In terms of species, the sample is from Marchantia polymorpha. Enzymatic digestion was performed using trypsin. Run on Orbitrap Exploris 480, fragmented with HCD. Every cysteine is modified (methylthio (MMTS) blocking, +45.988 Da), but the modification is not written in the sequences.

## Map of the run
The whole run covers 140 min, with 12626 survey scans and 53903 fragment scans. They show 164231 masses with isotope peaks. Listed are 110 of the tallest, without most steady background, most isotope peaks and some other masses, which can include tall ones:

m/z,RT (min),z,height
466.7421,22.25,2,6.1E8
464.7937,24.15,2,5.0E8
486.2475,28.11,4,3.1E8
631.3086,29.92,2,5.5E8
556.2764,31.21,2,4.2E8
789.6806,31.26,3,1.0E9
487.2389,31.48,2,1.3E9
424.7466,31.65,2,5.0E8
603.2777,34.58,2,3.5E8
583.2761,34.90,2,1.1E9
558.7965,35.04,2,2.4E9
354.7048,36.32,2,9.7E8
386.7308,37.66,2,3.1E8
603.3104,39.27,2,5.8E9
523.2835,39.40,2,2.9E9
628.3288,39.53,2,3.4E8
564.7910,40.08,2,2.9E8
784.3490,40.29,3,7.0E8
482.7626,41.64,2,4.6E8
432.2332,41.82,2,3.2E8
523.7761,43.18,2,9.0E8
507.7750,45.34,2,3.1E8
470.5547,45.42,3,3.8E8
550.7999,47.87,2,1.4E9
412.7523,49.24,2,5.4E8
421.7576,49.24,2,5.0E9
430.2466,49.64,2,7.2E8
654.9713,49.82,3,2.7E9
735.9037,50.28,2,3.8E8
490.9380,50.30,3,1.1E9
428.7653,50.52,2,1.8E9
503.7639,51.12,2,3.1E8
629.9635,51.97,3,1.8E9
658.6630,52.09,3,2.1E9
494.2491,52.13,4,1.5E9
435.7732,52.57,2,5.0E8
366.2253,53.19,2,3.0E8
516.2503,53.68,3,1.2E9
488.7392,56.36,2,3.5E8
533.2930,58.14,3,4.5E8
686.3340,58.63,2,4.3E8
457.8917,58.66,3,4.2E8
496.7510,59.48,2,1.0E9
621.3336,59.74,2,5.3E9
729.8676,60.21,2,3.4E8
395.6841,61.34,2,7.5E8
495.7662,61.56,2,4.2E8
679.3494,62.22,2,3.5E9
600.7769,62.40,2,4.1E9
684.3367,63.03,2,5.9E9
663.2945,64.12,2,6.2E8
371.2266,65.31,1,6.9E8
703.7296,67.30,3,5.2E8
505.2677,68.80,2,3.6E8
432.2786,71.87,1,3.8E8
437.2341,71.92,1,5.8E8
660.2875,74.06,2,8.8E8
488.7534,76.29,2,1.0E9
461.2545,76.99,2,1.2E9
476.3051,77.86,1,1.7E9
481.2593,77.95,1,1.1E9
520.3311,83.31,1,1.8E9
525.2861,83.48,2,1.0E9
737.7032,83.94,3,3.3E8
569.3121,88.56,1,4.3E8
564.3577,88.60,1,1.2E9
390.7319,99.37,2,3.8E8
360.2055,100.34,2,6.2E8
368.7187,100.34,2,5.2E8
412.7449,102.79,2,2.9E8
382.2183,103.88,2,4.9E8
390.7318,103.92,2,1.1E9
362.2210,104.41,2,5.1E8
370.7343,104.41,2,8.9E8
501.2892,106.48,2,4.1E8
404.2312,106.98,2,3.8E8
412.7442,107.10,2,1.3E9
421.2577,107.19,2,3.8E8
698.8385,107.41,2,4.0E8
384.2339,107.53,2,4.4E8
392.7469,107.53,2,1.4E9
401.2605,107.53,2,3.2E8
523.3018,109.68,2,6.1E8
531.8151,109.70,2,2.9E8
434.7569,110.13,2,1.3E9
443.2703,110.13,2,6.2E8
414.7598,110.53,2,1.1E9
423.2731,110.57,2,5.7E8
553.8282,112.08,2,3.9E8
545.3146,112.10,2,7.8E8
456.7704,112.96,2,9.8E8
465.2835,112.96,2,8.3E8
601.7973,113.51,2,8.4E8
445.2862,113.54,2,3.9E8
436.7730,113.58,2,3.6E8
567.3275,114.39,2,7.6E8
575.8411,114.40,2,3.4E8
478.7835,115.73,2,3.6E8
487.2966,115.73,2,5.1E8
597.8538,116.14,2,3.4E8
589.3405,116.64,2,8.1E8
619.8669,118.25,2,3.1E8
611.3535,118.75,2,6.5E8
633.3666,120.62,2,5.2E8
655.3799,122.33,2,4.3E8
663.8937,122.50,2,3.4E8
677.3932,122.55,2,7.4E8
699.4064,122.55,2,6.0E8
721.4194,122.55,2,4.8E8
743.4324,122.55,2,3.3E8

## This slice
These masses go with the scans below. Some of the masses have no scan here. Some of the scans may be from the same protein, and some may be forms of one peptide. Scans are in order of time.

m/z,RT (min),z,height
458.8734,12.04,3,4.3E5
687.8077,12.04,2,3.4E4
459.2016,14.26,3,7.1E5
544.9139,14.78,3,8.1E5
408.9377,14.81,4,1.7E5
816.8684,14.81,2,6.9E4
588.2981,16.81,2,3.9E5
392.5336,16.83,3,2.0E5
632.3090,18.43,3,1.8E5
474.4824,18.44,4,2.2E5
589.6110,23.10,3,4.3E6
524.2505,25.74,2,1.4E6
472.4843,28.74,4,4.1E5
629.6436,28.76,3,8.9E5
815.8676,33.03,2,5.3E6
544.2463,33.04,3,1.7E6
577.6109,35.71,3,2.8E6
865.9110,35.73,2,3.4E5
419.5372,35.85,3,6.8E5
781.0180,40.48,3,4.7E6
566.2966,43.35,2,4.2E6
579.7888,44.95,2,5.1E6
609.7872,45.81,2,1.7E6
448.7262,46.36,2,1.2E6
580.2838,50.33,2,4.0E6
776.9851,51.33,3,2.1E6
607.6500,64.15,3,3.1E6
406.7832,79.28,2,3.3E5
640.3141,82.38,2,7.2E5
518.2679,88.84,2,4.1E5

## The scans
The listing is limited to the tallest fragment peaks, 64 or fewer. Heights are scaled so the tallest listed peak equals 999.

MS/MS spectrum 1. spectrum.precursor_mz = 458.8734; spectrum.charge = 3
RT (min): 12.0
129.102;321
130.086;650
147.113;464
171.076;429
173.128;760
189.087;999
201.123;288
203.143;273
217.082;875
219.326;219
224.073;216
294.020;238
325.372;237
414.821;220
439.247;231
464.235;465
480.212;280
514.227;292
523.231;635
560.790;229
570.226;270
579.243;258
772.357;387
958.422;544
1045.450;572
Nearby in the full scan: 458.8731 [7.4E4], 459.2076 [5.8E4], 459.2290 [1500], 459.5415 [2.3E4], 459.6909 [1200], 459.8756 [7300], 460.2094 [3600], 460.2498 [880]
Ions assigned:
147.113: y1+ +K
464.235: y4+ +TSE
772.357: y7+ +NGH
958.422: y9+ +GE
1045.450: y10+ +S
523.231: y10++
201.123: b2+ +LS
129.102: y1-H2O+
130.086: y1-NH3+
514.227: y10-H2O++
579.243: y11-NH3++
173.128: a2+
171.076: int. TS-H2O
189.087: int. TS
217.082: int. SE
Rank 1: LSESGENGHTSEK
Match confidence: 99%
From: Uncharacterized protein (AXG93_4360s1130, A0A176W1C0)

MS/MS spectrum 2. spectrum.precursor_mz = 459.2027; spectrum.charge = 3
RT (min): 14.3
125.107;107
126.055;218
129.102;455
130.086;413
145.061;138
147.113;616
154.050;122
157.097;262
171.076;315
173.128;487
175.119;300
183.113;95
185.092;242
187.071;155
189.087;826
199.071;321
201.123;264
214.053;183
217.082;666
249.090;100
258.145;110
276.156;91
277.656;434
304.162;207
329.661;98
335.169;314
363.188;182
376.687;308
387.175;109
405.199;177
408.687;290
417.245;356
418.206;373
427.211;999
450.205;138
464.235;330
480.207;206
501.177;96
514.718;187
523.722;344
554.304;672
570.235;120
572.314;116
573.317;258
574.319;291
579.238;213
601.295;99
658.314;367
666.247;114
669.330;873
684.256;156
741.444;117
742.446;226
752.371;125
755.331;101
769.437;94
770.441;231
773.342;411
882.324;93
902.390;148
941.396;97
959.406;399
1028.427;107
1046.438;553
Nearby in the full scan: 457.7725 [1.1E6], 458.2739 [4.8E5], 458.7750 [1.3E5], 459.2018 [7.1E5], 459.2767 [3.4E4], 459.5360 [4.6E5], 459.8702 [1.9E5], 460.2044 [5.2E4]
Compared with scan 1, this peptide measures about 0.99 Da heavier. Recurring here: that scan's b2+, y1+ and y4+. Moved by the same mass, divided by the ion's charge: that scan's y7+ to 773.342, y9+ to 959.406, y10+ to 1046.438, y10++ to 523.722.
Ions assigned:
147.113: y1+ +K
276.156: y2+ +E
363.188: y3+ +S
464.235: y4+ +T
601.295: y5+ +H
658.314: y6+ +G
329.661: y6++
773.342: y7+ +N(+0.98)
387.175: y7++
902.390: y8+ +E
959.406: y9+ +G
480.207: y9++
1046.438: y10+ +S
523.722: y10++
201.123: b2+ +LS
129.102: y1-H2O+
130.086: y1-NH3+
258.145: y2-H2O+
755.331: y7-H2O+
941.396: y9-H2O+
1028.427: y10-H2O+
514.718: y10-H2O++
579.238: y11-H2O++
183.113: b2-H2O+
173.128: a2+
Rank 1: LSESGEN(+0.98)GHTSEK
Match confidence: 99%
From: Uncharacterized protein (AXG93_4360s1130, A0A176W1C0)

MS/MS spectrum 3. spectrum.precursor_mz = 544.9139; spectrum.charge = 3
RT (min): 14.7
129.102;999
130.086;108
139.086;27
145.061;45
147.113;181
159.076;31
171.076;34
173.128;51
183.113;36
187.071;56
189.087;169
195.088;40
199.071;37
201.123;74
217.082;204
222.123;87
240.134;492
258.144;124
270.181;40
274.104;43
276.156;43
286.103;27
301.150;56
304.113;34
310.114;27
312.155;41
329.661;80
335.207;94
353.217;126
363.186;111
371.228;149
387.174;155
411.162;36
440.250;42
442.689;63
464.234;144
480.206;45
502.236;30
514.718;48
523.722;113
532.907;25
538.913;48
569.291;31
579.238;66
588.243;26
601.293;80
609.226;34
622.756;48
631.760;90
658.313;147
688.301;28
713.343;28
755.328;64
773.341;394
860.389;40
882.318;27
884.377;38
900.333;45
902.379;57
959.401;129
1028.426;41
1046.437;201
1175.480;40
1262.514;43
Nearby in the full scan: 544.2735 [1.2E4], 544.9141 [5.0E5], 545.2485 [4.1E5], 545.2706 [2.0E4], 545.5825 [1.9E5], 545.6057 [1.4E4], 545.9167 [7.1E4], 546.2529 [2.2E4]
Against scan 2, this peptide measures about 257.13 Da heavier. The peaks in common include scan 2's y6++, y7+, y7++, y8+, y9+, y9++, y10+ and y10++.
Ions assigned:
147.113: y1+ +K
276.156: y2+ +E
363.186: y3+ +S
464.234: y4+ +T
601.293: y5+ +H
301.150: y5++
658.313: y6+ +G
329.661: y6++
773.341: y7+ +N(+0.98)
387.174: y7++
902.379: y8+ +E
959.401: y9+ +G
480.206: y9++
1046.437: y10+ +S
523.722: y10++
1175.480: y11+ +E
588.243: y11++
1262.514: y12+ +S
631.760: y12++
688.301: y13++ +L
258.144: b2+ +EK
371.228: b3+ +L
129.102: y1-H2O+
130.086: y1-NH3+
755.328: y7-H2O+
884.377: y8-H2O+
442.689: y8-H2O++
1028.426: y10-H2O+
514.718: y10-H2O++
579.238: y11-H2O++
622.756: y12-H2O++
240.134: b2-H2O+
353.217: b3-H2O+
440.250: b4-H2O+
569.291: b5-H2O+
713.343: b7-H2O+
538.913: precursor-H2O+++
145.061: int. SG
159.076: int. GE-CO
171.076: int. TS-H2O
173.128: int. LS-CO
183.113: int. LS-H2O
187.071: int. GE
189.087: int. TS
195.088: int. GH
199.071: int. SE-H2O
201.123: int. LS
217.082: int. SE
274.104: int. ESG
286.103: int. SES-H2O
304.113: int. SES
310.114: int. N(+0.98)GH
411.162: int. N(+0.98)GHT
Rank 1: EKLSESGEN(+0.98)GHTSEK
Match confidence: 99%
From: Uncharacterized protein (AXG93_4360s1130, A0A176W1C0)

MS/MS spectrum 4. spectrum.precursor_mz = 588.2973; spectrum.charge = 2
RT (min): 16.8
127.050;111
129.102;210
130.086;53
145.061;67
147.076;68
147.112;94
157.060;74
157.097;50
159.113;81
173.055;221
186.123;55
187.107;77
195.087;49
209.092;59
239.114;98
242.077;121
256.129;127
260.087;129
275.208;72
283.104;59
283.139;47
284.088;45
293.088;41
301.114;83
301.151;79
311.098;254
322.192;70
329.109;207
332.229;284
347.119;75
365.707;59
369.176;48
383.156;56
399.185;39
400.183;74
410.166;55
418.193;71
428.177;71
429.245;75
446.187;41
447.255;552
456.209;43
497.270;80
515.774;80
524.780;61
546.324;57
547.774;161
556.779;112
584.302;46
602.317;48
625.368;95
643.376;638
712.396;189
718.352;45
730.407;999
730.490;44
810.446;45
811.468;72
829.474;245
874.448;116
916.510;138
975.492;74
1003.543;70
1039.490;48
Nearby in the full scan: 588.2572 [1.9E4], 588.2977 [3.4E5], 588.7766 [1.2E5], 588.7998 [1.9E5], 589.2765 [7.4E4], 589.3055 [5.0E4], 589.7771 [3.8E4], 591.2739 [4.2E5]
Ions assigned:
147.112: y1+ +K
275.208: y2+ +K
332.229: y3+ +G
447.255: y4+ +N(+0.98)
546.324: y5+ +V
643.376: y6+ +P
322.192: y6++
730.407: y7+ +S
365.707: y7++
829.474: y8+ +V
916.510: y9+ +S
1003.543: y10+ +S
173.055: b2+ +GD
260.087: b3+ +S
347.119: b4+ +S
446.187: b5+ +V
129.102: y1-H2O+
130.086: y1-NH3+
429.245: y4-H2O+
712.396: y7-H2O+
811.468: y8-H2O+
242.077: b3-H2O+
329.109: b4-H2O+
428.177: b5-H2O+
145.061: a2+
418.193: a5+
159.113: int. SV-CO
186.123: int. GK
187.107: int. SV
301.151: int. N(+0.98)GK
369.176: int. PVN(+0.98)G
399.185: int. SPVN(+0.98)
497.270: int. PVN(+0.98)GK
Rank 1: GDSSVSPVN(+0.98)GKK
Match confidence: 98%
From: Uncharacterized protein (AXG93_4360s1130, A0A176W1C0)

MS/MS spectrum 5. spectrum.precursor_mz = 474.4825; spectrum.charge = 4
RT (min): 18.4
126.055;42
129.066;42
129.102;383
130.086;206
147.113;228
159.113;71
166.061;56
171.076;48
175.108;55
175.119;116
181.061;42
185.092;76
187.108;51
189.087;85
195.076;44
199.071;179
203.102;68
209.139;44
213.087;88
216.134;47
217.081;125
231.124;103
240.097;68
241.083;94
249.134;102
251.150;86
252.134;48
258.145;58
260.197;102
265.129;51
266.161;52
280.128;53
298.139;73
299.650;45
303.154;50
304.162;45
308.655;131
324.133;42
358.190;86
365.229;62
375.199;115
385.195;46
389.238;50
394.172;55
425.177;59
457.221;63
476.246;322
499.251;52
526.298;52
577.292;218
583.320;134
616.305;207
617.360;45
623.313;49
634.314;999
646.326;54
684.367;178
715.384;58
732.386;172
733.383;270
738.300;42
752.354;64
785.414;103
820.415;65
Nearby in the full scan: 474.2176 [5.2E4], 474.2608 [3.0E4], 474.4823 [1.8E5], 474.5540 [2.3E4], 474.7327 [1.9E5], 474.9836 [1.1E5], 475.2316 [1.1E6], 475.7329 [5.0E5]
Ions assigned:
147.113: y1+ +K
260.197: y2+ +L
389.238: y3+ +E
526.298: y4+ +H
583.320: y5+ +G
684.367: y6+ +T
785.414: y7+ +T
266.161: b2+ +KH
365.229: b3+ +V
623.313: b5+ +EE
752.354: b6+ +E
129.102: y1-H2O+
130.086: y1-NH3+
499.251: y9-H2O++
249.134: b2-NH3+
303.154: b5-H2O++
324.133: int. GHE
425.177: int. TGHE
Rank 1: KHVEEEQETTTGHELK
Match confidence: 99%
From: Uncharacterized protein (AXG93_4360s1130, A0A176W1C0)
Likely co-fragmented peptide: ESVGTTAER/2 at m/z 475.23, with y1+ 175.119, b2+ 217.081, y2+ 304.162, y3+ 375.199, y4+ 476.246, y5+ 577.292, y6+ 634.314, y7+ 733.383, y8+ 820.415

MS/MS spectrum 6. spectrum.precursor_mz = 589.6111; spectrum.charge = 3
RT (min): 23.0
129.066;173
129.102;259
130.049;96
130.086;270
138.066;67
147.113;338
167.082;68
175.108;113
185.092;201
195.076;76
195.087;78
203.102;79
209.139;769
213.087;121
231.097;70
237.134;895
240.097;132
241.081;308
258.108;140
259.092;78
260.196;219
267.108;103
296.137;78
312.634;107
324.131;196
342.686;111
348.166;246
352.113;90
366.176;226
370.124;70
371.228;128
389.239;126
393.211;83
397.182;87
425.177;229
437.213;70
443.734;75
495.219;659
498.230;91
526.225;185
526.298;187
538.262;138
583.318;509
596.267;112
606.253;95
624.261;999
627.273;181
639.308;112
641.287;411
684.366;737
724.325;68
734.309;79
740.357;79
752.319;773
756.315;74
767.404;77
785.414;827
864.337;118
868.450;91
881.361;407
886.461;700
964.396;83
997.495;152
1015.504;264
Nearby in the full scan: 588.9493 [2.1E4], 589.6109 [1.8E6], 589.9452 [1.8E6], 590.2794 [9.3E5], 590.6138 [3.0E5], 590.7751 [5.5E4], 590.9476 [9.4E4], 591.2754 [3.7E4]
Compared with scan 5, this peptide measures about 128.09 Da lighter. Recurring here: that scan's y1+, y2+, y3+, y4+, y5+, y6+ and y7+. Shifted by that mass: scan 5's b3+ to 237.134 (b2+ here), b5+ to 495.219 (b4+ here), b6+ to 624.261 (b5+ here).
Ions assigned:
147.113: y1+ +K
260.196: y2+ +L
389.239: y3+ +E
526.298: y4+ +H
583.318: y5+ +G
684.366: y6+ +T
342.686: y6++
785.414: y7+ +T
393.211: y7++
886.461: y8+ +T
443.734: y8++
1015.504: y9+ +E
237.134: b2+ +HV
366.176: b3+ +E
495.219: b4+ +E
624.261: b5+ +E
312.634: b5++
752.319: b6+ +Q
881.361: b7+ +E
129.102: y1-H2O+
130.086: y1-NH3+
371.228: y3-H2O+
767.404: y7-H2O+
868.450: y8-H2O+
997.495: y9-H2O+
348.166: b3-H2O+
606.253: b5-H2O+
734.309: b6-H2O+
864.337: b7-NH3+
964.396: b8-H2O+
209.139: a2+
596.267: a5+
724.325: a6+
175.108: int. TT-CO
185.092: int. TT-H2O
195.087: int. GH
203.102: int. TT
213.087: int. ET-H2O
231.097: int. ET
240.097: int. EQ-H2O
241.081: int. EE-H2O
258.108: int. EQ
259.092: int. EE
267.108: int. HE
296.137: int. TGH
324.131: int. GHE
397.182: int. TTGH
425.177: int. TGHE
437.213: int. GHEL
Rank 1: HVEEEQETTTGHELK
Match confidence: 99%
From: Uncharacterized protein (AXG93_4360s1130, A0A176W1C0)

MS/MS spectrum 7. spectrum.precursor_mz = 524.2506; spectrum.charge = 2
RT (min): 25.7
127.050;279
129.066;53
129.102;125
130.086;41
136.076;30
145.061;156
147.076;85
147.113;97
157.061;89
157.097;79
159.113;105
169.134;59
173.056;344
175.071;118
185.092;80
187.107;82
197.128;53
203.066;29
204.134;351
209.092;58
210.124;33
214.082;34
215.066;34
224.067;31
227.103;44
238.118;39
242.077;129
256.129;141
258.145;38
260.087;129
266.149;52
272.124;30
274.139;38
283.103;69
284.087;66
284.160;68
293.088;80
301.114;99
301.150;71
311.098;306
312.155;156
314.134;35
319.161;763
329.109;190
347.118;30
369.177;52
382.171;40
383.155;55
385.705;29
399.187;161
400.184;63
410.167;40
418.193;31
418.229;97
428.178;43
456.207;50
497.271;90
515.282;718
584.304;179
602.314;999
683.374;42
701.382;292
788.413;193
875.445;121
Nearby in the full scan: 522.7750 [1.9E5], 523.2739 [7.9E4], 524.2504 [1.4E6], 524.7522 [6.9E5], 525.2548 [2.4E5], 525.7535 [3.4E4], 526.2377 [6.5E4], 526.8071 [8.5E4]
Compared with scan 4, the neutral mass is about 128.09 Da lighter. Recurring here: scan 4's b2+, b3+, b4+ and y1+. Shifted by that mass, divided by the ion's charge: scan 4's y3+ to 204.134 (y2+ here), y4+ to 319.161 (y3+ here), y5+ to 418.229 (y4+ here), y6+ to 515.282 (y5+ here), y6++ to 258.145 (y5++ here).
Ions assigned:
147.113: y1+ +K
204.134: y2+ +G
319.161: y3+ +N(+0.98)
418.229: y4+ +V
515.282: y5+ +P
258.145: y5++
602.314: y6+ +S
701.382: y7+ +V
788.413: y8+ +S
875.445: y9+ +S
173.056: b2+ +GD
260.087: b3+ +S
347.118: b4+ +S
129.102: y1-H2O+
130.086: y1-NH3+
187.107: y2-NH3+
301.150: y3-H2O+
584.304: y6-H2O+
683.374: y7-H2O+
385.705: y8-H2O++
242.077: b3-H2O+
329.109: b4-H2O+
428.178: b5-H2O+
145.061: a2+
147.076: int. SS-CO
157.061: int. SS-H2O
157.097: int. SP-CO
169.134: int. PV-CO
175.071: int. SS
185.092: int. SP
197.128: int. PV
203.066: int. DS
256.129: int. SSV-H2O
266.149: int. VSP-H2O
272.124: int. VN(+0.98)G
274.139: int. SSV
284.160: int. VSP
312.155: int. PVN(+0.98)
369.177: int. PVN(+0.98)G
399.187: int. SPVN(+0.98)
Rank 1: GDSSVSPVN(+0.98)GK
Match confidence: 99%
From: Uncharacterized protein (AXG93_4360s1130, A0A176W1C0)

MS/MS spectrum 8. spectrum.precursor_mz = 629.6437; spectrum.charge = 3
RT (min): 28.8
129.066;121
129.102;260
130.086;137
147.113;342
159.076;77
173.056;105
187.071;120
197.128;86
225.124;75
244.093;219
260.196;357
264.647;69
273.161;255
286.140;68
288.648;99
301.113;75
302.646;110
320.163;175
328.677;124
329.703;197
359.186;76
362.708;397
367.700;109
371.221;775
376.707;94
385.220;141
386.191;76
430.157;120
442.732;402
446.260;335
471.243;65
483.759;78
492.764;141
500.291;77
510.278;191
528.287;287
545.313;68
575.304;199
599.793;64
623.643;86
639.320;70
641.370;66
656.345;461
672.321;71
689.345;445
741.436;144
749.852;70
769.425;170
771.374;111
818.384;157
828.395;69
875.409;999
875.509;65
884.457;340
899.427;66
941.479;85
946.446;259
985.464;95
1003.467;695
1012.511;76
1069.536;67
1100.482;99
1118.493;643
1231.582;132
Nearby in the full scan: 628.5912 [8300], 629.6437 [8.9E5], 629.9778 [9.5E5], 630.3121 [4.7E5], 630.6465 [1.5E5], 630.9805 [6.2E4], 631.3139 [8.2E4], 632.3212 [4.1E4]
Ions assigned:
147.113: y1+ +K
260.196: y2+ +L
446.260: y4+ +GE
575.304: y5+ +E
689.345: y6+ +N
818.384: y7+ +E
875.409: y8+ +G
946.446: y9+ +A
1003.467: y10+ +G
1118.493: y11+ +D
1231.582: y12+ +L
528.287: b4+
264.647: b4++
656.345: b5+ +Q
328.677: b5++
769.425: b6+ +L
385.220: b6++
884.457: b7+ +D
442.732: b7++
941.479: b8+ +G
471.243: b8++
1012.511: b9+ +A
1069.536: b10+ +G
599.793: b11++ +E
749.852: b14++ +NEG
129.102: y1-H2O+
130.086: y1-NH3+
672.321: y6-NH3+
985.464: y10-H2O+
1100.482: y11-H2O+
510.278: b4-H2O+
639.320: b5-NH3+
320.163: b5-NH3++
376.707: b6-NH3++
500.291: a4+
741.436: a6+
623.643: precursor-H2O+++
129.066: int. GA
159.076: int. GE-CO
173.056: int. DG
187.071: int. GE
244.093: int. NE
286.140: int. LDG
301.113: int. GEN
430.157: int. GENE
Rank 1: RKNEQLDGAGENEGELK
Match confidence: 99%
From: Uncharacterized protein (AXG93_4360s1130, A0A176W1C0)

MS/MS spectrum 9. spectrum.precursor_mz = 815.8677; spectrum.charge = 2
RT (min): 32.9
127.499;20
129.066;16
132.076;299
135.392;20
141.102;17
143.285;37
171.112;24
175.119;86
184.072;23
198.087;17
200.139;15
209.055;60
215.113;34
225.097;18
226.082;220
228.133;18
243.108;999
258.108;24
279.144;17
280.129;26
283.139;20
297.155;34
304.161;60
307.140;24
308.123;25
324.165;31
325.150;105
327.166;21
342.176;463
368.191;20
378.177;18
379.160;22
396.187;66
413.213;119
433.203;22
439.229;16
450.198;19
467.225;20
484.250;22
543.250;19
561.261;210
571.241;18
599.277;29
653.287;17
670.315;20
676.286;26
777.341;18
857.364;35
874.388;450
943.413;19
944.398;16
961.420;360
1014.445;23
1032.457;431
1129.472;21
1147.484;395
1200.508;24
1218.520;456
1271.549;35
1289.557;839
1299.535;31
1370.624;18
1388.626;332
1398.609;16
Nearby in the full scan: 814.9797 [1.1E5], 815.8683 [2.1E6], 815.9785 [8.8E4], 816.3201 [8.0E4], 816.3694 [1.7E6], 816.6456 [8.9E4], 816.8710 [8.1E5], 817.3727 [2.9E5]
Ions assigned:
175.119: y1+ +R
304.161: y2+ +E
433.203: y3+ +E
561.261: y4+ +Q
676.286: y5+ +D
777.341: y6+ +T
874.388: y7+ +P
961.420: y8+ +S
1032.457: y9+ +A
1147.484: y10+ +D
1218.520: y11+ +A
1289.557: y12+ +A
1388.626: y13+ +V
243.108: b2+ +NQ
342.176: b3+ +V
413.213: b4+ +A
484.250: b5+ +A
599.277: b6+ +D
670.315: b7+ +A
543.250: y4-H2O+
857.364: y7-NH3+
943.413: y8-H2O+
944.398: y8-NH3+
1014.445: y9-H2O+
1129.472: y10-H2O+
1200.508: y11-H2O+
1271.549: y12-H2O+
1370.624: y13-H2O+
225.097: b2-H2O+
226.082: b2-NH3+
324.165: b3-H2O+
325.150: b3-NH3+
396.187: b4-NH3+
467.225: b5-NH3+
653.287: b7-NH3+
215.113: a2+
171.112: int. VA
200.139: int. QV-CO
228.133: int. QV
258.108: int. QE
Rank 1: NQVAADASPTDQEER
Match confidence: 99%
From: Uncharacterized protein (AXG93_4360s1130, A0A176W1C0)

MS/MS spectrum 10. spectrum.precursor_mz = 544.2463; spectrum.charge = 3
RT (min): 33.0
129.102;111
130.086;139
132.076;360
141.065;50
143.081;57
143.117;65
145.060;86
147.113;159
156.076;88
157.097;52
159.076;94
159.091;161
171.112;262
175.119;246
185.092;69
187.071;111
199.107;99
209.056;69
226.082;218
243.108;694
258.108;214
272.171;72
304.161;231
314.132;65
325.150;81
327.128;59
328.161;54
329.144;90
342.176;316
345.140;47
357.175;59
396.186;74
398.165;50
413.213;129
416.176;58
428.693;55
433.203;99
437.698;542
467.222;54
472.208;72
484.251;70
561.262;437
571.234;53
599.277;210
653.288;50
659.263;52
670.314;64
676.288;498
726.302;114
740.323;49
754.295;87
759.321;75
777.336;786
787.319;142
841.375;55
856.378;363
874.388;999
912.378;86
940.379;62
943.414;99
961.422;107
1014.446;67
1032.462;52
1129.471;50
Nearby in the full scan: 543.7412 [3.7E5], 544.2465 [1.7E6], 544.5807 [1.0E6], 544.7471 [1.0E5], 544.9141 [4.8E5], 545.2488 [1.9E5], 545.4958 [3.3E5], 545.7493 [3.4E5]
The same neutral mass as scan 9, in a different charge state and at about the same time. The peaks in common include that scan's y2+, y3+, y4+, y5+, y6+, y7+, y8+ and y9+.
Ions assigned:
175.119: y1+ +R
304.161: y2+ +E
433.203: y3+ +E
561.262: y4+ +Q
676.288: y5+ +D
777.336: y6+ +T
874.388: y7+ +P
437.698: y7++
961.422: y8+ +S
1032.462: y9+ +A
243.108: b2+ +NQ
342.176: b3+ +V
413.213: b4+ +A
484.251: b5+ +A
599.277: b6+ +D
670.314: b7+ +A
416.176: y3-NH3+
659.263: y5-NH3+
759.321: y6-H2O+
856.378: y7-H2O+
428.693: y7-H2O++
943.414: y8-H2O+
472.208: y8-H2O++
1014.446: y9-H2O+
1129.471: y10-H2O+
226.082: b2-NH3+
325.150: b3-NH3+
396.186: b4-NH3+
467.222: b5-NH3+
653.288: b7-NH3+
740.323: b8-NH3+
141.065: int. AS-H2O
143.081: int. AA
143.117: int. VA-CO
157.097: int. SP-CO
159.076: int. AS
171.112: int. VA
185.092: int. SP
187.071: int. AD
199.107: int. PT
258.108: int. QE
314.132: int. PTD
327.128: int. TDQ-H2O
329.144: int. AADA
345.140: int. TDQ
357.175: int. VAAD
571.234: int. PTDQE
Rank 1: NQVAADASPTDQEER
Match confidence: 99%
From: Uncharacterized protein (AXG93_4360s1130, A0A176W1C0)

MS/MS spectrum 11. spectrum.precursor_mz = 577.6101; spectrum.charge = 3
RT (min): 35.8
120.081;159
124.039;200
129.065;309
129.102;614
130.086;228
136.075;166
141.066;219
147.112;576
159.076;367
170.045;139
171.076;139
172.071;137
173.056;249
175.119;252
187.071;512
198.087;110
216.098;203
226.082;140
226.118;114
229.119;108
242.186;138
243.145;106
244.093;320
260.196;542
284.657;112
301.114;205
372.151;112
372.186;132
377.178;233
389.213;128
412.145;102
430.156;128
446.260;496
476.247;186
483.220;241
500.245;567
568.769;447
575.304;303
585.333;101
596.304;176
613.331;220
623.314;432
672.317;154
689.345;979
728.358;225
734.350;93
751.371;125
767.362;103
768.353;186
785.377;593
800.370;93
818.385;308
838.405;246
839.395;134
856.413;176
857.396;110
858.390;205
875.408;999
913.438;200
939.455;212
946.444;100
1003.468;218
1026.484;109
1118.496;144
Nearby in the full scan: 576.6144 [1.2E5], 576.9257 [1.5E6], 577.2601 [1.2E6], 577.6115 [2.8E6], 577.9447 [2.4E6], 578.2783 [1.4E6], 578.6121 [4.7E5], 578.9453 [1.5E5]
Compared with scan 8, this peptide measures about 156.10 Da lighter. Recurring here: scan 8's y4+, y5+, y6+, y7+, y8+, y9+, y10+ and y11+. Shifted by that mass: that scan's b4+ to 372.186 (b3+ here), b5+ to 500.245 (b4+ here), b6+ to 613.331 (b5+ here), b7+ to 728.358 (b6+ here), b8+ to 785.377 (b7+ here).
Ions assigned:
147.112: y1+ +K
260.196: y2+ +L
446.260: y4+ +GE
575.304: y5+ +E
689.345: y6+ +N
818.385: y7+ +E
875.408: y8+ +G
946.444: y9+ +A
1003.468: y10+ +G
1118.496: y11+ +D
243.145: b2+ +KN
372.186: b3+ +E
500.245: b4+ +Q
613.331: b5+ +L
728.358: b6+ +D
785.377: b7+ +G
856.413: b8+ +A
913.438: b9+ +G
129.102: y1-H2O+
130.086: y1-NH3+
242.186: y2-H2O+
672.317: y6-NH3+
800.370: y7-H2O+
857.396: y8-H2O+
858.390: y8-NH3+
226.118: b2-NH3+
483.220: b4-NH3+
596.304: b5-NH3+
767.362: b7-H2O+
768.353: b7-NH3+
838.405: b8-H2O+
839.395: b8-NH3+
585.333: a5+
129.065: int. GA
159.076: int. GE-CO
173.056: int. DG
187.071: int. GE
216.098: int. NE-CO
226.082: int. NE-H2O
229.119: int. LD
244.093: int. NE
301.114: int. GEN
372.151: int. NEQ
430.156: int. GENE
Rank 1: KNEQLDGAGENEGELK
Match confidence: 99%
From: Uncharacterized protein (AXG93_4360s1130, A0A176W1C0)

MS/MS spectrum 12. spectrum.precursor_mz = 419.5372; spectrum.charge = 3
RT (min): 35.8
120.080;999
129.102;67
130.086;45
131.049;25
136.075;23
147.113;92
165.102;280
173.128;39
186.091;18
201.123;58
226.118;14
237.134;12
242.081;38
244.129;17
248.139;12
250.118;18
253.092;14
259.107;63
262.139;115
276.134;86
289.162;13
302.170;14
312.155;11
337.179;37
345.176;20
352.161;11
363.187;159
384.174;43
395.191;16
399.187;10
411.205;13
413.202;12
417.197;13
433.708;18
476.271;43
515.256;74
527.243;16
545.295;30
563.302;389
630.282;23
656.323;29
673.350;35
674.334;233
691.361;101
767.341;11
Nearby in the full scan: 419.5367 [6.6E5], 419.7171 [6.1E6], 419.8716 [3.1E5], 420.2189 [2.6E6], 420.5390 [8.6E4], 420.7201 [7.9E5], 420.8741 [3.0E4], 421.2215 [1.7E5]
Ions assigned:
289.162: y2+ +NR
515.256: y4+ +PE
630.282: y5+ +D
767.341: y6+ +H
384.174: y6++
433.708: y7++ +V
250.118: a2+
136.075: immonium Y
Rank 1: NYIVHDPENR
Match confidence: 90%
From: Small ribosomal subunit protein uS17c (AXG93_115s1400, A0A176W5W3)
Likely co-fragmented peptide: FQSLTDK/2 at m/z 419.72, with y1+ 147.113, y2+ 262.139, b2+ 276.134, y3+ 363.187, y4+ 476.271, y5+ 563.302, y6+ 691.361

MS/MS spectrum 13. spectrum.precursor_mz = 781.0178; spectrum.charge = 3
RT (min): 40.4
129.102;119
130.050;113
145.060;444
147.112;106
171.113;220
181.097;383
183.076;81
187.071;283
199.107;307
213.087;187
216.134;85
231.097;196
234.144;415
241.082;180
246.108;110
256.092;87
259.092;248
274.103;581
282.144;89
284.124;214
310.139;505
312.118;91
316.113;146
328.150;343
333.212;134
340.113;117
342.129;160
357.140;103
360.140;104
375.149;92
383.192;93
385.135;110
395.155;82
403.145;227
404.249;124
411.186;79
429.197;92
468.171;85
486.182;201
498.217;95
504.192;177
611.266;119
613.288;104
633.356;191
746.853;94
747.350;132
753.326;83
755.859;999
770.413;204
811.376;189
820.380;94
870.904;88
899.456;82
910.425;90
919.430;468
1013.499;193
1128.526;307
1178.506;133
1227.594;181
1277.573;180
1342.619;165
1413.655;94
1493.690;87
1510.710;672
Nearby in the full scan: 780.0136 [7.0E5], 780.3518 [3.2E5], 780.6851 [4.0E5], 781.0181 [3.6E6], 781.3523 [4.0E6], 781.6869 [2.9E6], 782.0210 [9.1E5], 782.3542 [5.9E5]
Ions assigned:
147.112: y1+ +K
234.144: y2+ +S
333.212: y3+ +V
404.249: y4+ +A
633.356: y6+ +TQ
770.413: y7+ +H
899.456: y8+ +E
1013.499: y9+ +N
1128.526: y10+ +D
1227.594: y11+ +V
1342.619: y12+ +D
1413.655: y13+ +A
1510.710: y14+ +P
755.859: y14++
820.380: y15++ +E
870.904: y16++ +T
919.430: y17++ +P
145.060: b2+ +SG
274.103: b3+ +E
403.145: b4+ +E
504.192: b5+ +T
129.102: y1-H2O+
216.134: y2-H2O+
1493.690: y14-NH3+
746.853: y14-H2O++
747.350: y14-NH3++
811.376: y15-H2O++
910.425: y17-H2O++
256.092: b3-H2O+
385.135: b4-H2O+
486.182: b5-H2O+
246.108: a3+
375.149: a4+
171.113: int. AV
181.097: int. TP-H2O
187.071: int. GE
199.107: int. TP
213.087: int. ET-H2O
231.097: int. ET
241.082: int. EE-H2O
259.092: int. EE
284.124: int. PAD
310.139: int. ETP-H2O
316.113: int. GEE
328.150: int. ETP
342.129: int. EET-H2O
360.140: int. EET
383.192: int. PADV
429.197: int. ETPT
498.217: int. PADVD
611.266: int. PTEPAD
Rank 1: SGEETPTEPADVDNEHTQAVSK
Match confidence: 99%
From: Uncharacterized protein (AXG93_4360s1130, A0A176W1C0)

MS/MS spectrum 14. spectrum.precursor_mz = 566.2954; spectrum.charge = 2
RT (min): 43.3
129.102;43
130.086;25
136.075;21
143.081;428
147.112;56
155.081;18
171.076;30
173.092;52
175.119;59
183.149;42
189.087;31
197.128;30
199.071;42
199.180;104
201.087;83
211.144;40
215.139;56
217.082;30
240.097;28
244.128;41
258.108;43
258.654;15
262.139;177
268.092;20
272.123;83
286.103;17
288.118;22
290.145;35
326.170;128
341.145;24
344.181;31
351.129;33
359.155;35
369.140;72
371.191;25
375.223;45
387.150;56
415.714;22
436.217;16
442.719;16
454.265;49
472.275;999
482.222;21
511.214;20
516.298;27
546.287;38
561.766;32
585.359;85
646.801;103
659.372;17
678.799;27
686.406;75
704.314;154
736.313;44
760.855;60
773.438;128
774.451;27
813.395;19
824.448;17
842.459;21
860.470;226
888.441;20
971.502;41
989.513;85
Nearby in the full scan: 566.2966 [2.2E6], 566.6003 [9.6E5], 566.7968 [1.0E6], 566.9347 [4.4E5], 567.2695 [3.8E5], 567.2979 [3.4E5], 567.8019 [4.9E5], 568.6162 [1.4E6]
Ions assigned:
147.112: y1+ +K
262.139: y2+ +D
375.223: y3+ +L
472.275: y4+ +P
585.359: y5+ +I
686.406: y6+ +T
773.438: y7+ +S
860.470: y8+ +S
989.513: y9+ +E
143.081: b2+ +AA
272.123: b3+ +E
359.155: b4+ +S
129.102: y1-H2O+
130.086: y1-NH3+
454.265: y4-H2O+
842.459: y8-H2O+
971.502: y9-H2O+
341.145: b4-H2O+
244.128: a3+
171.076: int. ST-H2O
173.092: int. AE-CO
183.149: int. IP-CO
189.087: int. ST
197.128: int. TI-H2O
199.071: int. ES-H2O
201.087: int. AE
211.144: int. IP
215.139: int. TI
217.082: int. ES
288.118: int. AES
326.170: int. PLD
Rank 1: AAESSTIPLDK
Match confidence: 99%
From: Uncharacterized protein (AXG93_4360s1130, A0A176W1C0)

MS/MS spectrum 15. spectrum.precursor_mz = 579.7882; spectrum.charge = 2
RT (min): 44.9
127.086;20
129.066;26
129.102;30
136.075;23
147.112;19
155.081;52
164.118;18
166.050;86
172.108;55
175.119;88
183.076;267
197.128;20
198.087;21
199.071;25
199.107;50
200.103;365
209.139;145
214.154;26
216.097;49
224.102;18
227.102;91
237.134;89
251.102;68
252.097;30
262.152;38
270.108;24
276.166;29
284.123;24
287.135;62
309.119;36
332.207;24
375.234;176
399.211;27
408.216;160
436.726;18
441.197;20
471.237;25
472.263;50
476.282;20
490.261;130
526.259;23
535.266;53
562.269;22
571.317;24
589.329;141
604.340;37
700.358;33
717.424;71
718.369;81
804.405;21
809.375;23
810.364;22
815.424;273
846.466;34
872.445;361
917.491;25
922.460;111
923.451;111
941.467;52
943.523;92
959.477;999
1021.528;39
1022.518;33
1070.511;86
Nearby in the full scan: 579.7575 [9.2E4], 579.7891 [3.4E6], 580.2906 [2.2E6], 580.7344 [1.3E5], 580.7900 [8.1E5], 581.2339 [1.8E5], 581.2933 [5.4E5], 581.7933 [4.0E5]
Ions assigned:
175.119: y1+ +R
262.152: y2+ +S
375.234: y3+ +L
490.261: y4+ +D
589.329: y5+ +V
718.369: y6+ +E
815.424: y7+ +P
408.216: y7++
872.445: y8+ +G
436.726: y8++
959.477: y9+ +S
200.103: b2+ +AQ
287.135: b3+ +S
571.317: y5-H2O+
700.358: y6-H2O+
399.211: y7-H2O++
941.467: y9-H2O+
471.237: y9-H2O++
1070.511: y10-NH3+
535.266: y10-H2O++
183.076: b2-NH3+
270.108: b3-NH3+
172.108: a2+
127.086: int. GP-CO
155.081: int. GP
198.087: int. QS-H2O
199.107: int. PE-CO
216.097: int. QS
227.102: int. PE
284.123: int. GPE
441.197: int. PEVD
Rank 1: AQSGPEVDLSR
Match confidence: 99%
From: Uncharacterized protein (AXG93_4360s1130, A0A176W1C0)

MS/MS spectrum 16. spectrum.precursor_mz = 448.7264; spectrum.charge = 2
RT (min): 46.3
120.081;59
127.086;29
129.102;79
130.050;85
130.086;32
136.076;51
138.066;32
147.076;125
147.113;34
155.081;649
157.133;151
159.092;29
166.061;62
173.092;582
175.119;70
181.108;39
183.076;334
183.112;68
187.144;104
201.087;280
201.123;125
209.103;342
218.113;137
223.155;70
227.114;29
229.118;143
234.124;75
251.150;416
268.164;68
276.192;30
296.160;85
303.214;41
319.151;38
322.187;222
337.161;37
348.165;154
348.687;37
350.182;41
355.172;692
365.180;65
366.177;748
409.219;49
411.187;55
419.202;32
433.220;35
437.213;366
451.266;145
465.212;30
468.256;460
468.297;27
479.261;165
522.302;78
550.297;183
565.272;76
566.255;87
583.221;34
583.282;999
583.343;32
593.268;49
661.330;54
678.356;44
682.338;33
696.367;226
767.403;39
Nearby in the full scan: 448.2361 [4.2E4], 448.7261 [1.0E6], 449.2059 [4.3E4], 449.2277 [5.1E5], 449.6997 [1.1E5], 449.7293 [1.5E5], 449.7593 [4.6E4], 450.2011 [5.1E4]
Ions assigned:
147.076: y1+ +Q
218.113: y2+ +A
355.172: y3+ +H
468.256: y4+ +L
583.282: y5+ +D
696.367: y6+ +L
348.687: y6++
767.403: y7+ +A
201.087: b2+ +EA
130.050: y1-NH3+
337.161: y3-H2O+
565.272: y5-H2O+
566.255: y5-NH3+
678.356: y6-H2O+
183.076: b2-H2O+
296.160: b3-H2O+
411.187: b4-H2O+
661.330: b6-H2O+
173.092: a2+
181.108: int. HA-CO
201.123: int. LD-CO
209.103: int. HA
223.155: int. LH-CO
229.118: int. LD
251.150: int. LH
322.187: int. LHA
366.177: int. DLH
437.213: int. DLHA
479.261: int. LDLH
Rank 1: EALDLHAQ
Match confidence: 99%
From: Uncharacterized protein (AXG93_4360s1130, A0A176W1C0)

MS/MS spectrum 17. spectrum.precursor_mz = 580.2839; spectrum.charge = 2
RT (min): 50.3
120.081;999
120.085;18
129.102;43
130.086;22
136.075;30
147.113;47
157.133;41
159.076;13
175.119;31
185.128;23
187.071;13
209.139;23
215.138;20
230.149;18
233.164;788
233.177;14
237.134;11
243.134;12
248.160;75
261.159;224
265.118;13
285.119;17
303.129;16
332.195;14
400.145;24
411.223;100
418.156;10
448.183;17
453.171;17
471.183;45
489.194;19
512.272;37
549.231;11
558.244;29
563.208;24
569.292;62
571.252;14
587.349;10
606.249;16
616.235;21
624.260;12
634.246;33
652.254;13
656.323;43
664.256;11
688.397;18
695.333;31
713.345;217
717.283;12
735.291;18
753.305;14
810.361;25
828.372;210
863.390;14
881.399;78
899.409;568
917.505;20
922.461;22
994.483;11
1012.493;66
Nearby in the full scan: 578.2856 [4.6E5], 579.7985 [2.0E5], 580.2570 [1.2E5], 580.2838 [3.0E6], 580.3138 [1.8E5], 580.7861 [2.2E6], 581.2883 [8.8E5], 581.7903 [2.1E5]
Ions assigned:
147.113: y1+ +K
248.160: y2+ +T
411.223: y3+ +Y
512.272: y4+ +T
569.292: y5+ +G
656.323: y6+ +S
713.345: y7+ +G
828.372: y8+ +D
899.409: y9+ +A
1012.493: y10+ +L
261.159: b2+ +FL
332.195: b3+ +A
129.102: y1-H2O+
130.086: y1-NH3+
230.149: y2-H2O+
695.333: y7-H2O+
810.361: y8-H2O+
881.399: y9-H2O+
994.483: y10-H2O+
233.164: a2+
157.133: int. LA-CO
159.076: int. GT
185.128: int. LA
187.071: int. AD
265.118: int. TY
303.129: int. GSGT
120.081: immonium F
136.075: immonium Y
Rank 1: FLADGSGTYTK
Match confidence: 99%
From: Glutaredoxin-dependent peroxiredoxin (AXG93_221s1030, A0A176VNN0)

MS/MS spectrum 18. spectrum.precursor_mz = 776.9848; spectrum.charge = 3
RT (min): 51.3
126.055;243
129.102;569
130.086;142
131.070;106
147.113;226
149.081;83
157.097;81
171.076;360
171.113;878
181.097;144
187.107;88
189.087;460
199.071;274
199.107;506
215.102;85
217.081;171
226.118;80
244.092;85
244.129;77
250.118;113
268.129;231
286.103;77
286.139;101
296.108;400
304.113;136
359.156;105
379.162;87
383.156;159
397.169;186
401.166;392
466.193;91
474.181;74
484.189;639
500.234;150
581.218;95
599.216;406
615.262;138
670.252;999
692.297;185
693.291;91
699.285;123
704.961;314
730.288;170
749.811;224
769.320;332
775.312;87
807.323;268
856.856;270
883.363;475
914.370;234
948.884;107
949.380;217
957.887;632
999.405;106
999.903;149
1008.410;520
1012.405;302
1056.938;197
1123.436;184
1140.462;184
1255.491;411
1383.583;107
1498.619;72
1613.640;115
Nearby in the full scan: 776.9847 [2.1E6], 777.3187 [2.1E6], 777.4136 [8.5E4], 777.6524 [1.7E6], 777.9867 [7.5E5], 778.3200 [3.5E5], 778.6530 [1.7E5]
Ions assigned:
147.113: y1+ +K
296.108: y2+ +C
484.189: y4+ +ST
599.216: y5+ +D
670.252: y6+ +A
769.320: y7+ +V
883.363: y8+ +N
1012.405: y9+ +E
1140.462: y10+ +Q
1255.491: y11+ +D
1383.583: y12+ +K
692.297: y12++
1498.619: y13+ +D
749.811: y13++
1613.640: y14+ +D
807.323: y14++
856.856: y15++ +V
914.370: y16++ +D
957.887: y17++ +S
1008.410: y18++ +T
1056.938: y19++ +P
704.961: y19+++
217.081: b2+ +ES
129.102: y1-H2O+
130.086: y1-NH3+
1123.436: y10-NH3+
948.884: y17-H2O++
949.380: y17-NH3++
999.405: y18-H2O++
999.903: y18-NH3++
199.071: b2-H2O+
397.169: b4-H2O+
189.087: a2+
286.139: a3+
171.113: int. VA
181.097: int. PT-H2O
187.107: int. DV-CO
199.107: int. PT
215.102: int. DV
244.092: int. DQ
244.129: int. DK
286.103: int. TSD-H2O
304.113: int. TSD
359.156: int. DDK
401.166: int. PTSD
474.181: int. DDKD
500.234: int. PTSDV
615.262: int. PTSDVD
Rank 1: ESPTSDVDDKDQENVADSTCK
Match confidence: 99%
From: Uncharacterized protein (AXG93_4360s1130, A0A176W1C0)

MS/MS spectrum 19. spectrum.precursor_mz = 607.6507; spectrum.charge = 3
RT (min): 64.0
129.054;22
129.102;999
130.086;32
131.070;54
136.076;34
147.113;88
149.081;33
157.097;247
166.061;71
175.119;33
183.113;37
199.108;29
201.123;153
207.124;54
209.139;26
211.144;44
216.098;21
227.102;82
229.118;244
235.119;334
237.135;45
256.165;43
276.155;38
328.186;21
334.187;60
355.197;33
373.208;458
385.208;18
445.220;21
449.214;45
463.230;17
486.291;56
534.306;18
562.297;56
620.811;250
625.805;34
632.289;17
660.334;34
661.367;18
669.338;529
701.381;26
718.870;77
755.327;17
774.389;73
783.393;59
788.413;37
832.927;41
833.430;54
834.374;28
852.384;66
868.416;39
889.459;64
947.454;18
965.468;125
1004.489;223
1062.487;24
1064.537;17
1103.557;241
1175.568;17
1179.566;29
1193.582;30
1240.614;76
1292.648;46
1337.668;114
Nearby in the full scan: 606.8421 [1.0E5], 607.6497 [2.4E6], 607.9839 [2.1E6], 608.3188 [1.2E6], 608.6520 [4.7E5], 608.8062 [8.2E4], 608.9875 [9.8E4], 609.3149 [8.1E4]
Ions assigned:
147.113: y1+ +K
276.155: y2+ +E
373.208: y3+ +P
486.291: y4+ +L
701.381: y6+ +SQ
788.413: y7+ +S
889.459: y8+ +T
1004.489: y9+ +D
1103.557: y10+ +V
1240.614: y11+ +H
620.811: y11++
1337.668: y12+ +P
669.338: y12++
718.870: y13++ +V
783.393: y14++ +E
832.927: y15++ +V
157.097: b2+ +GV
256.165: b3+ +V
385.208: b4+ +E
130.086: y1-NH3+
355.197: y3-H2O+
660.334: y12-H2O++
774.389: y14-H2O++
129.102: a2+
199.108: int. PE-CO
201.123: int. VE-CO
207.124: int. PH-CO
209.139: int. HV-CO
211.144: int. LP
216.098: int. SQ
227.102: int. PE
229.118: int. VE
235.119: int. PH
237.135: int. HV
328.186: int. VVE
334.187: int. VPH
449.214: int. PHVD
463.230: int. EVPH
833.430: y15++ iso1
Rank 1: GVVEVPHVDTSSQLPEK
Match confidence: 99%
From: Uncharacterized protein (AXG93_4360s1130, A0A176W1C0)

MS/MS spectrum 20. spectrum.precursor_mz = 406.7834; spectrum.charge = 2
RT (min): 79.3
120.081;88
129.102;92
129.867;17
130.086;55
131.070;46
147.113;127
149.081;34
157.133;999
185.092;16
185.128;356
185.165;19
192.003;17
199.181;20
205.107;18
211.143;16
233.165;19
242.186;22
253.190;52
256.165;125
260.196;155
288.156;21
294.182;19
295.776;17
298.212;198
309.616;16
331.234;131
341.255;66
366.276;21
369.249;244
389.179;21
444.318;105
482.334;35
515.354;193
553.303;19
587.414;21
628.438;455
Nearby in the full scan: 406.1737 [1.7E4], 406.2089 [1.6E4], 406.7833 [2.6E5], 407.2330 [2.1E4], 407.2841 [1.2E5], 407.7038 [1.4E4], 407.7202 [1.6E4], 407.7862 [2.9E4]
Ions assigned:
147.113: y1+ +K
260.196: y2+ +L
331.234: y3+ +A
444.318: y4+ +L
515.354: y5+ +A
628.438: y6+ +L
185.128: b2+ +AI
298.212: b3+ +L
369.249: b4+ +A
482.334: b5+ +L
129.102: y1-H2O+
130.086: y1-NH3+
242.186: y2-H2O+
157.133: a2+
341.255: a4+
256.165: int. ALA
Rank 1: AILALALK
Match confidence: 99%
From: Uncharacterized protein (AXG93_4360s1130, A0A176W1C0)

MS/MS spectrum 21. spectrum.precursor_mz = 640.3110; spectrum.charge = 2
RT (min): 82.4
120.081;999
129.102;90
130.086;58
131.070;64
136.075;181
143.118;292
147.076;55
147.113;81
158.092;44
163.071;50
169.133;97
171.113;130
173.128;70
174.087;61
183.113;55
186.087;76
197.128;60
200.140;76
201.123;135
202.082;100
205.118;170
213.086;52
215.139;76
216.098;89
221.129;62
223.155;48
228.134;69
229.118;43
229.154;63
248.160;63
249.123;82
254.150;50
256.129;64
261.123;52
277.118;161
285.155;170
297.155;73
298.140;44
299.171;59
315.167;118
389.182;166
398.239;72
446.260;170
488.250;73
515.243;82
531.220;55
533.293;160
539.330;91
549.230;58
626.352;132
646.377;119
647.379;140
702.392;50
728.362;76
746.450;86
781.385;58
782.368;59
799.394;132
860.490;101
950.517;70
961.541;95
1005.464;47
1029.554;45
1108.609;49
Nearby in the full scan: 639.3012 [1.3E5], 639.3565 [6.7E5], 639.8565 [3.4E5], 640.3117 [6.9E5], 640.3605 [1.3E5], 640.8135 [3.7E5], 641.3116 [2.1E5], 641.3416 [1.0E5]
Ions assigned:
205.118: y2+ +VS
171.113: b2+ +VA
285.155: b3+ +N
398.239: b4+ +I
728.362: b8+
799.394: b9+ +A
781.385: b9-H2O+
782.368: b9-NH3+
143.118: a2+
186.087: int. GGA
202.082: int. SGG
299.171: int. ANI
120.081: immonium F
Rank 1: VANIESGGAFEVS
Match confidence: 99%
From: Glutaredoxin-dependent peroxiredoxin (AXG93_221s1030, A0A176VNN0)

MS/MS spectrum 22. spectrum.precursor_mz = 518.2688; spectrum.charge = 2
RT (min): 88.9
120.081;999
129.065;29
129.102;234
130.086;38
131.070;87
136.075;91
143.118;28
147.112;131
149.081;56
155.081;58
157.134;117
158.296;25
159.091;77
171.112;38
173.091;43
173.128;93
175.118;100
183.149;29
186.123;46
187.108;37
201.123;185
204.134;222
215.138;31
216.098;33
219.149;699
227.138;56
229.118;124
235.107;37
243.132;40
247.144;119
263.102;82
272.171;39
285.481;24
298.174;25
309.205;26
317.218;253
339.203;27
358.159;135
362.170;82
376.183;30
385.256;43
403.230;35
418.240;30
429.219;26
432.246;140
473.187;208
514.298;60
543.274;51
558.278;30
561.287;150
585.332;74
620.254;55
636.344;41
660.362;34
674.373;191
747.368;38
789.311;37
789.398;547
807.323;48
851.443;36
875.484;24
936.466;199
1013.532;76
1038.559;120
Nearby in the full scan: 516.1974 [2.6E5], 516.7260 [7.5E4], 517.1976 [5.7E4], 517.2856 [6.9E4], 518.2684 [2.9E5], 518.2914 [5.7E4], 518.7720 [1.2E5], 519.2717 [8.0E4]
Ions assigned:
147.112: y1+ +K
204.134: y2+ +G
317.218: y3+ +L
432.246: y4+ +D
561.287: y5+ +E
674.373: y6+ +I
789.398: y7+ +D
936.466: y8+ +F
247.144: b2+ +VF
362.170: b3+ +D
129.102: y1-H2O+
130.086: y1-NH3+
186.123: y2-H2O+
187.108: y2-NH3+
543.274: y5-H2O+
219.149: a2+
143.118: int. LG-CO
171.112: int. LG
201.123: int. DI-CO
215.138: int. IE-CO
229.118: int. DI
235.107: int. FD-CO
243.132: int. IE
263.102: int. FD
358.159: int. DIE
376.183: int. FDI
473.187: int. DIED
120.081: immonium F
Rank 1: VFDIEDLGK
Match confidence: 99%
From: DNA-directed RNA polymerase RpoA/D/Rpb3-type domain-containing protein (AXG93_1433s1290, A0A176W8U0)

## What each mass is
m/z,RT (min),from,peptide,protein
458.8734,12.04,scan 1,LSESGENGHTSEK,Uncharacterized protein (A0A176W1C0)
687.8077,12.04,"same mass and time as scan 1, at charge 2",LSESGENGHTSEK,Uncharacterized protein (A0A176W1C0)
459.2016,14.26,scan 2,LSESGEN(+0.98)GHTSEK,Uncharacterized protein (A0A176W1C0)
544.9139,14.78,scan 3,EKLSESGEN(+0.98)GHTSEK,Uncharacterized protein (A0A176W1C0)
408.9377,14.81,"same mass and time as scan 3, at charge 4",EKLSESGEN(+0.98)GHTSEK,Uncharacterized protein (A0A176W1C0)
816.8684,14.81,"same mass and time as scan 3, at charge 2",EKLSESGEN(+0.98)GHTSEK,Uncharacterized protein (A0A176W1C0)
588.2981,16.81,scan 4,GDSSVSPVN(+0.98)GKK,Uncharacterized protein (A0A176W1C0)
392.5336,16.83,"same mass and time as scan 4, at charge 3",GDSSVSPVN(+0.98)GKK,Uncharacterized protein (A0A176W1C0)
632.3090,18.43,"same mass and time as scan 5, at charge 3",KHVEEEQETTTGHELK,Uncharacterized protein (A0A176W1C0)
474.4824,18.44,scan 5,KHVEEEQETTTGHELK,Uncharacterized protein (A0A176W1C0)
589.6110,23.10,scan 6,HVEEEQETTTGHELK,Uncharacterized protein (A0A176W1C0)
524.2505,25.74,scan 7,GDSSVSPVN(+0.98)GK,Uncharacterized protein (A0A176W1C0)
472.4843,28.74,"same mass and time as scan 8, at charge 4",RKNEQLDGAGENEGELK,Uncharacterized protein (A0A176W1C0)
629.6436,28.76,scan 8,RKNEQLDGAGENEGELK,Uncharacterized protein (A0A176W1C0)
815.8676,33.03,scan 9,NQVAADASPTDQEER,Uncharacterized protein (A0A176W1C0)
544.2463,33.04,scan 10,NQVAADASPTDQEER,Uncharacterized protein (A0A176W1C0)
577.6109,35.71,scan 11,KNEQLDGAGENEGELK,Uncharacterized protein (A0A176W1C0)
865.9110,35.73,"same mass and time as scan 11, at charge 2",KNEQLDGAGENEGELK,Uncharacterized protein (A0A176W1C0)
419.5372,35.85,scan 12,NYIVHDPENR,Small ribosomal subunit protein uS17c (A0A176W5W3)
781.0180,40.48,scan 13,SGEETPTEPADVDNEHTQAVSK,Uncharacterized protein (A0A176W1C0)
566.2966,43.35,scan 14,AAESSTIPLDK,Uncharacterized protein (A0A176W1C0)
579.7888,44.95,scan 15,AQSGPEVDLSR,Uncharacterized protein (A0A176W1C0)
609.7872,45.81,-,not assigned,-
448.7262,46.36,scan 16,EALDLHAQ,Uncharacterized protein (A0A176W1C0)
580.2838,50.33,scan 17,FLADGSGTYTK,Glutaredoxin-dependent peroxiredoxin (A0A176VNN0)
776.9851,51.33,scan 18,ESPTSDVDDKDQENVADSTCK,Uncharacterized protein (A0A176W1C0)
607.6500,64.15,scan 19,GVVEVPHVDTSSQLPEK,Uncharacterized protein (A0A176W1C0)
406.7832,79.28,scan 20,AILALALK,Uncharacterized protein (A0A176W1C0)
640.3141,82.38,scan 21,VANIESGGAFEVS,Glutaredoxin-dependent peroxiredoxin (A0A176VNN0)
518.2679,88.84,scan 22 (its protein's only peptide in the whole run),VFDIEDLGK,DNA-directed RNA polymerase RpoA/D/Rpb3-type domain-containing protein (A0A176W8U0) (rests on one peptide)

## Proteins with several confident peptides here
- Scans 1, 2, 3, 4, 5, 6, 7, 8, 9, 10, 11, 13, 14, 15, 16, 18, 19 and 20: 16 peptides of Uncharacterized protein (AXG93_4360s1130, A0A176W1C0). These scans cover residues 78-88, 109-116, 157-173, 175-191, 202-222, 225-240, 250-279, 328-339, 428-449 and 477-495 of its 526 residues.
- Scans 17 and 21: 2 peptides of Glutaredoxin-dependent peroxiredoxin (AXG93_221s1030, A0A176VNN0). These scans cover residues 126-136 and 167-179 of its 189 residues.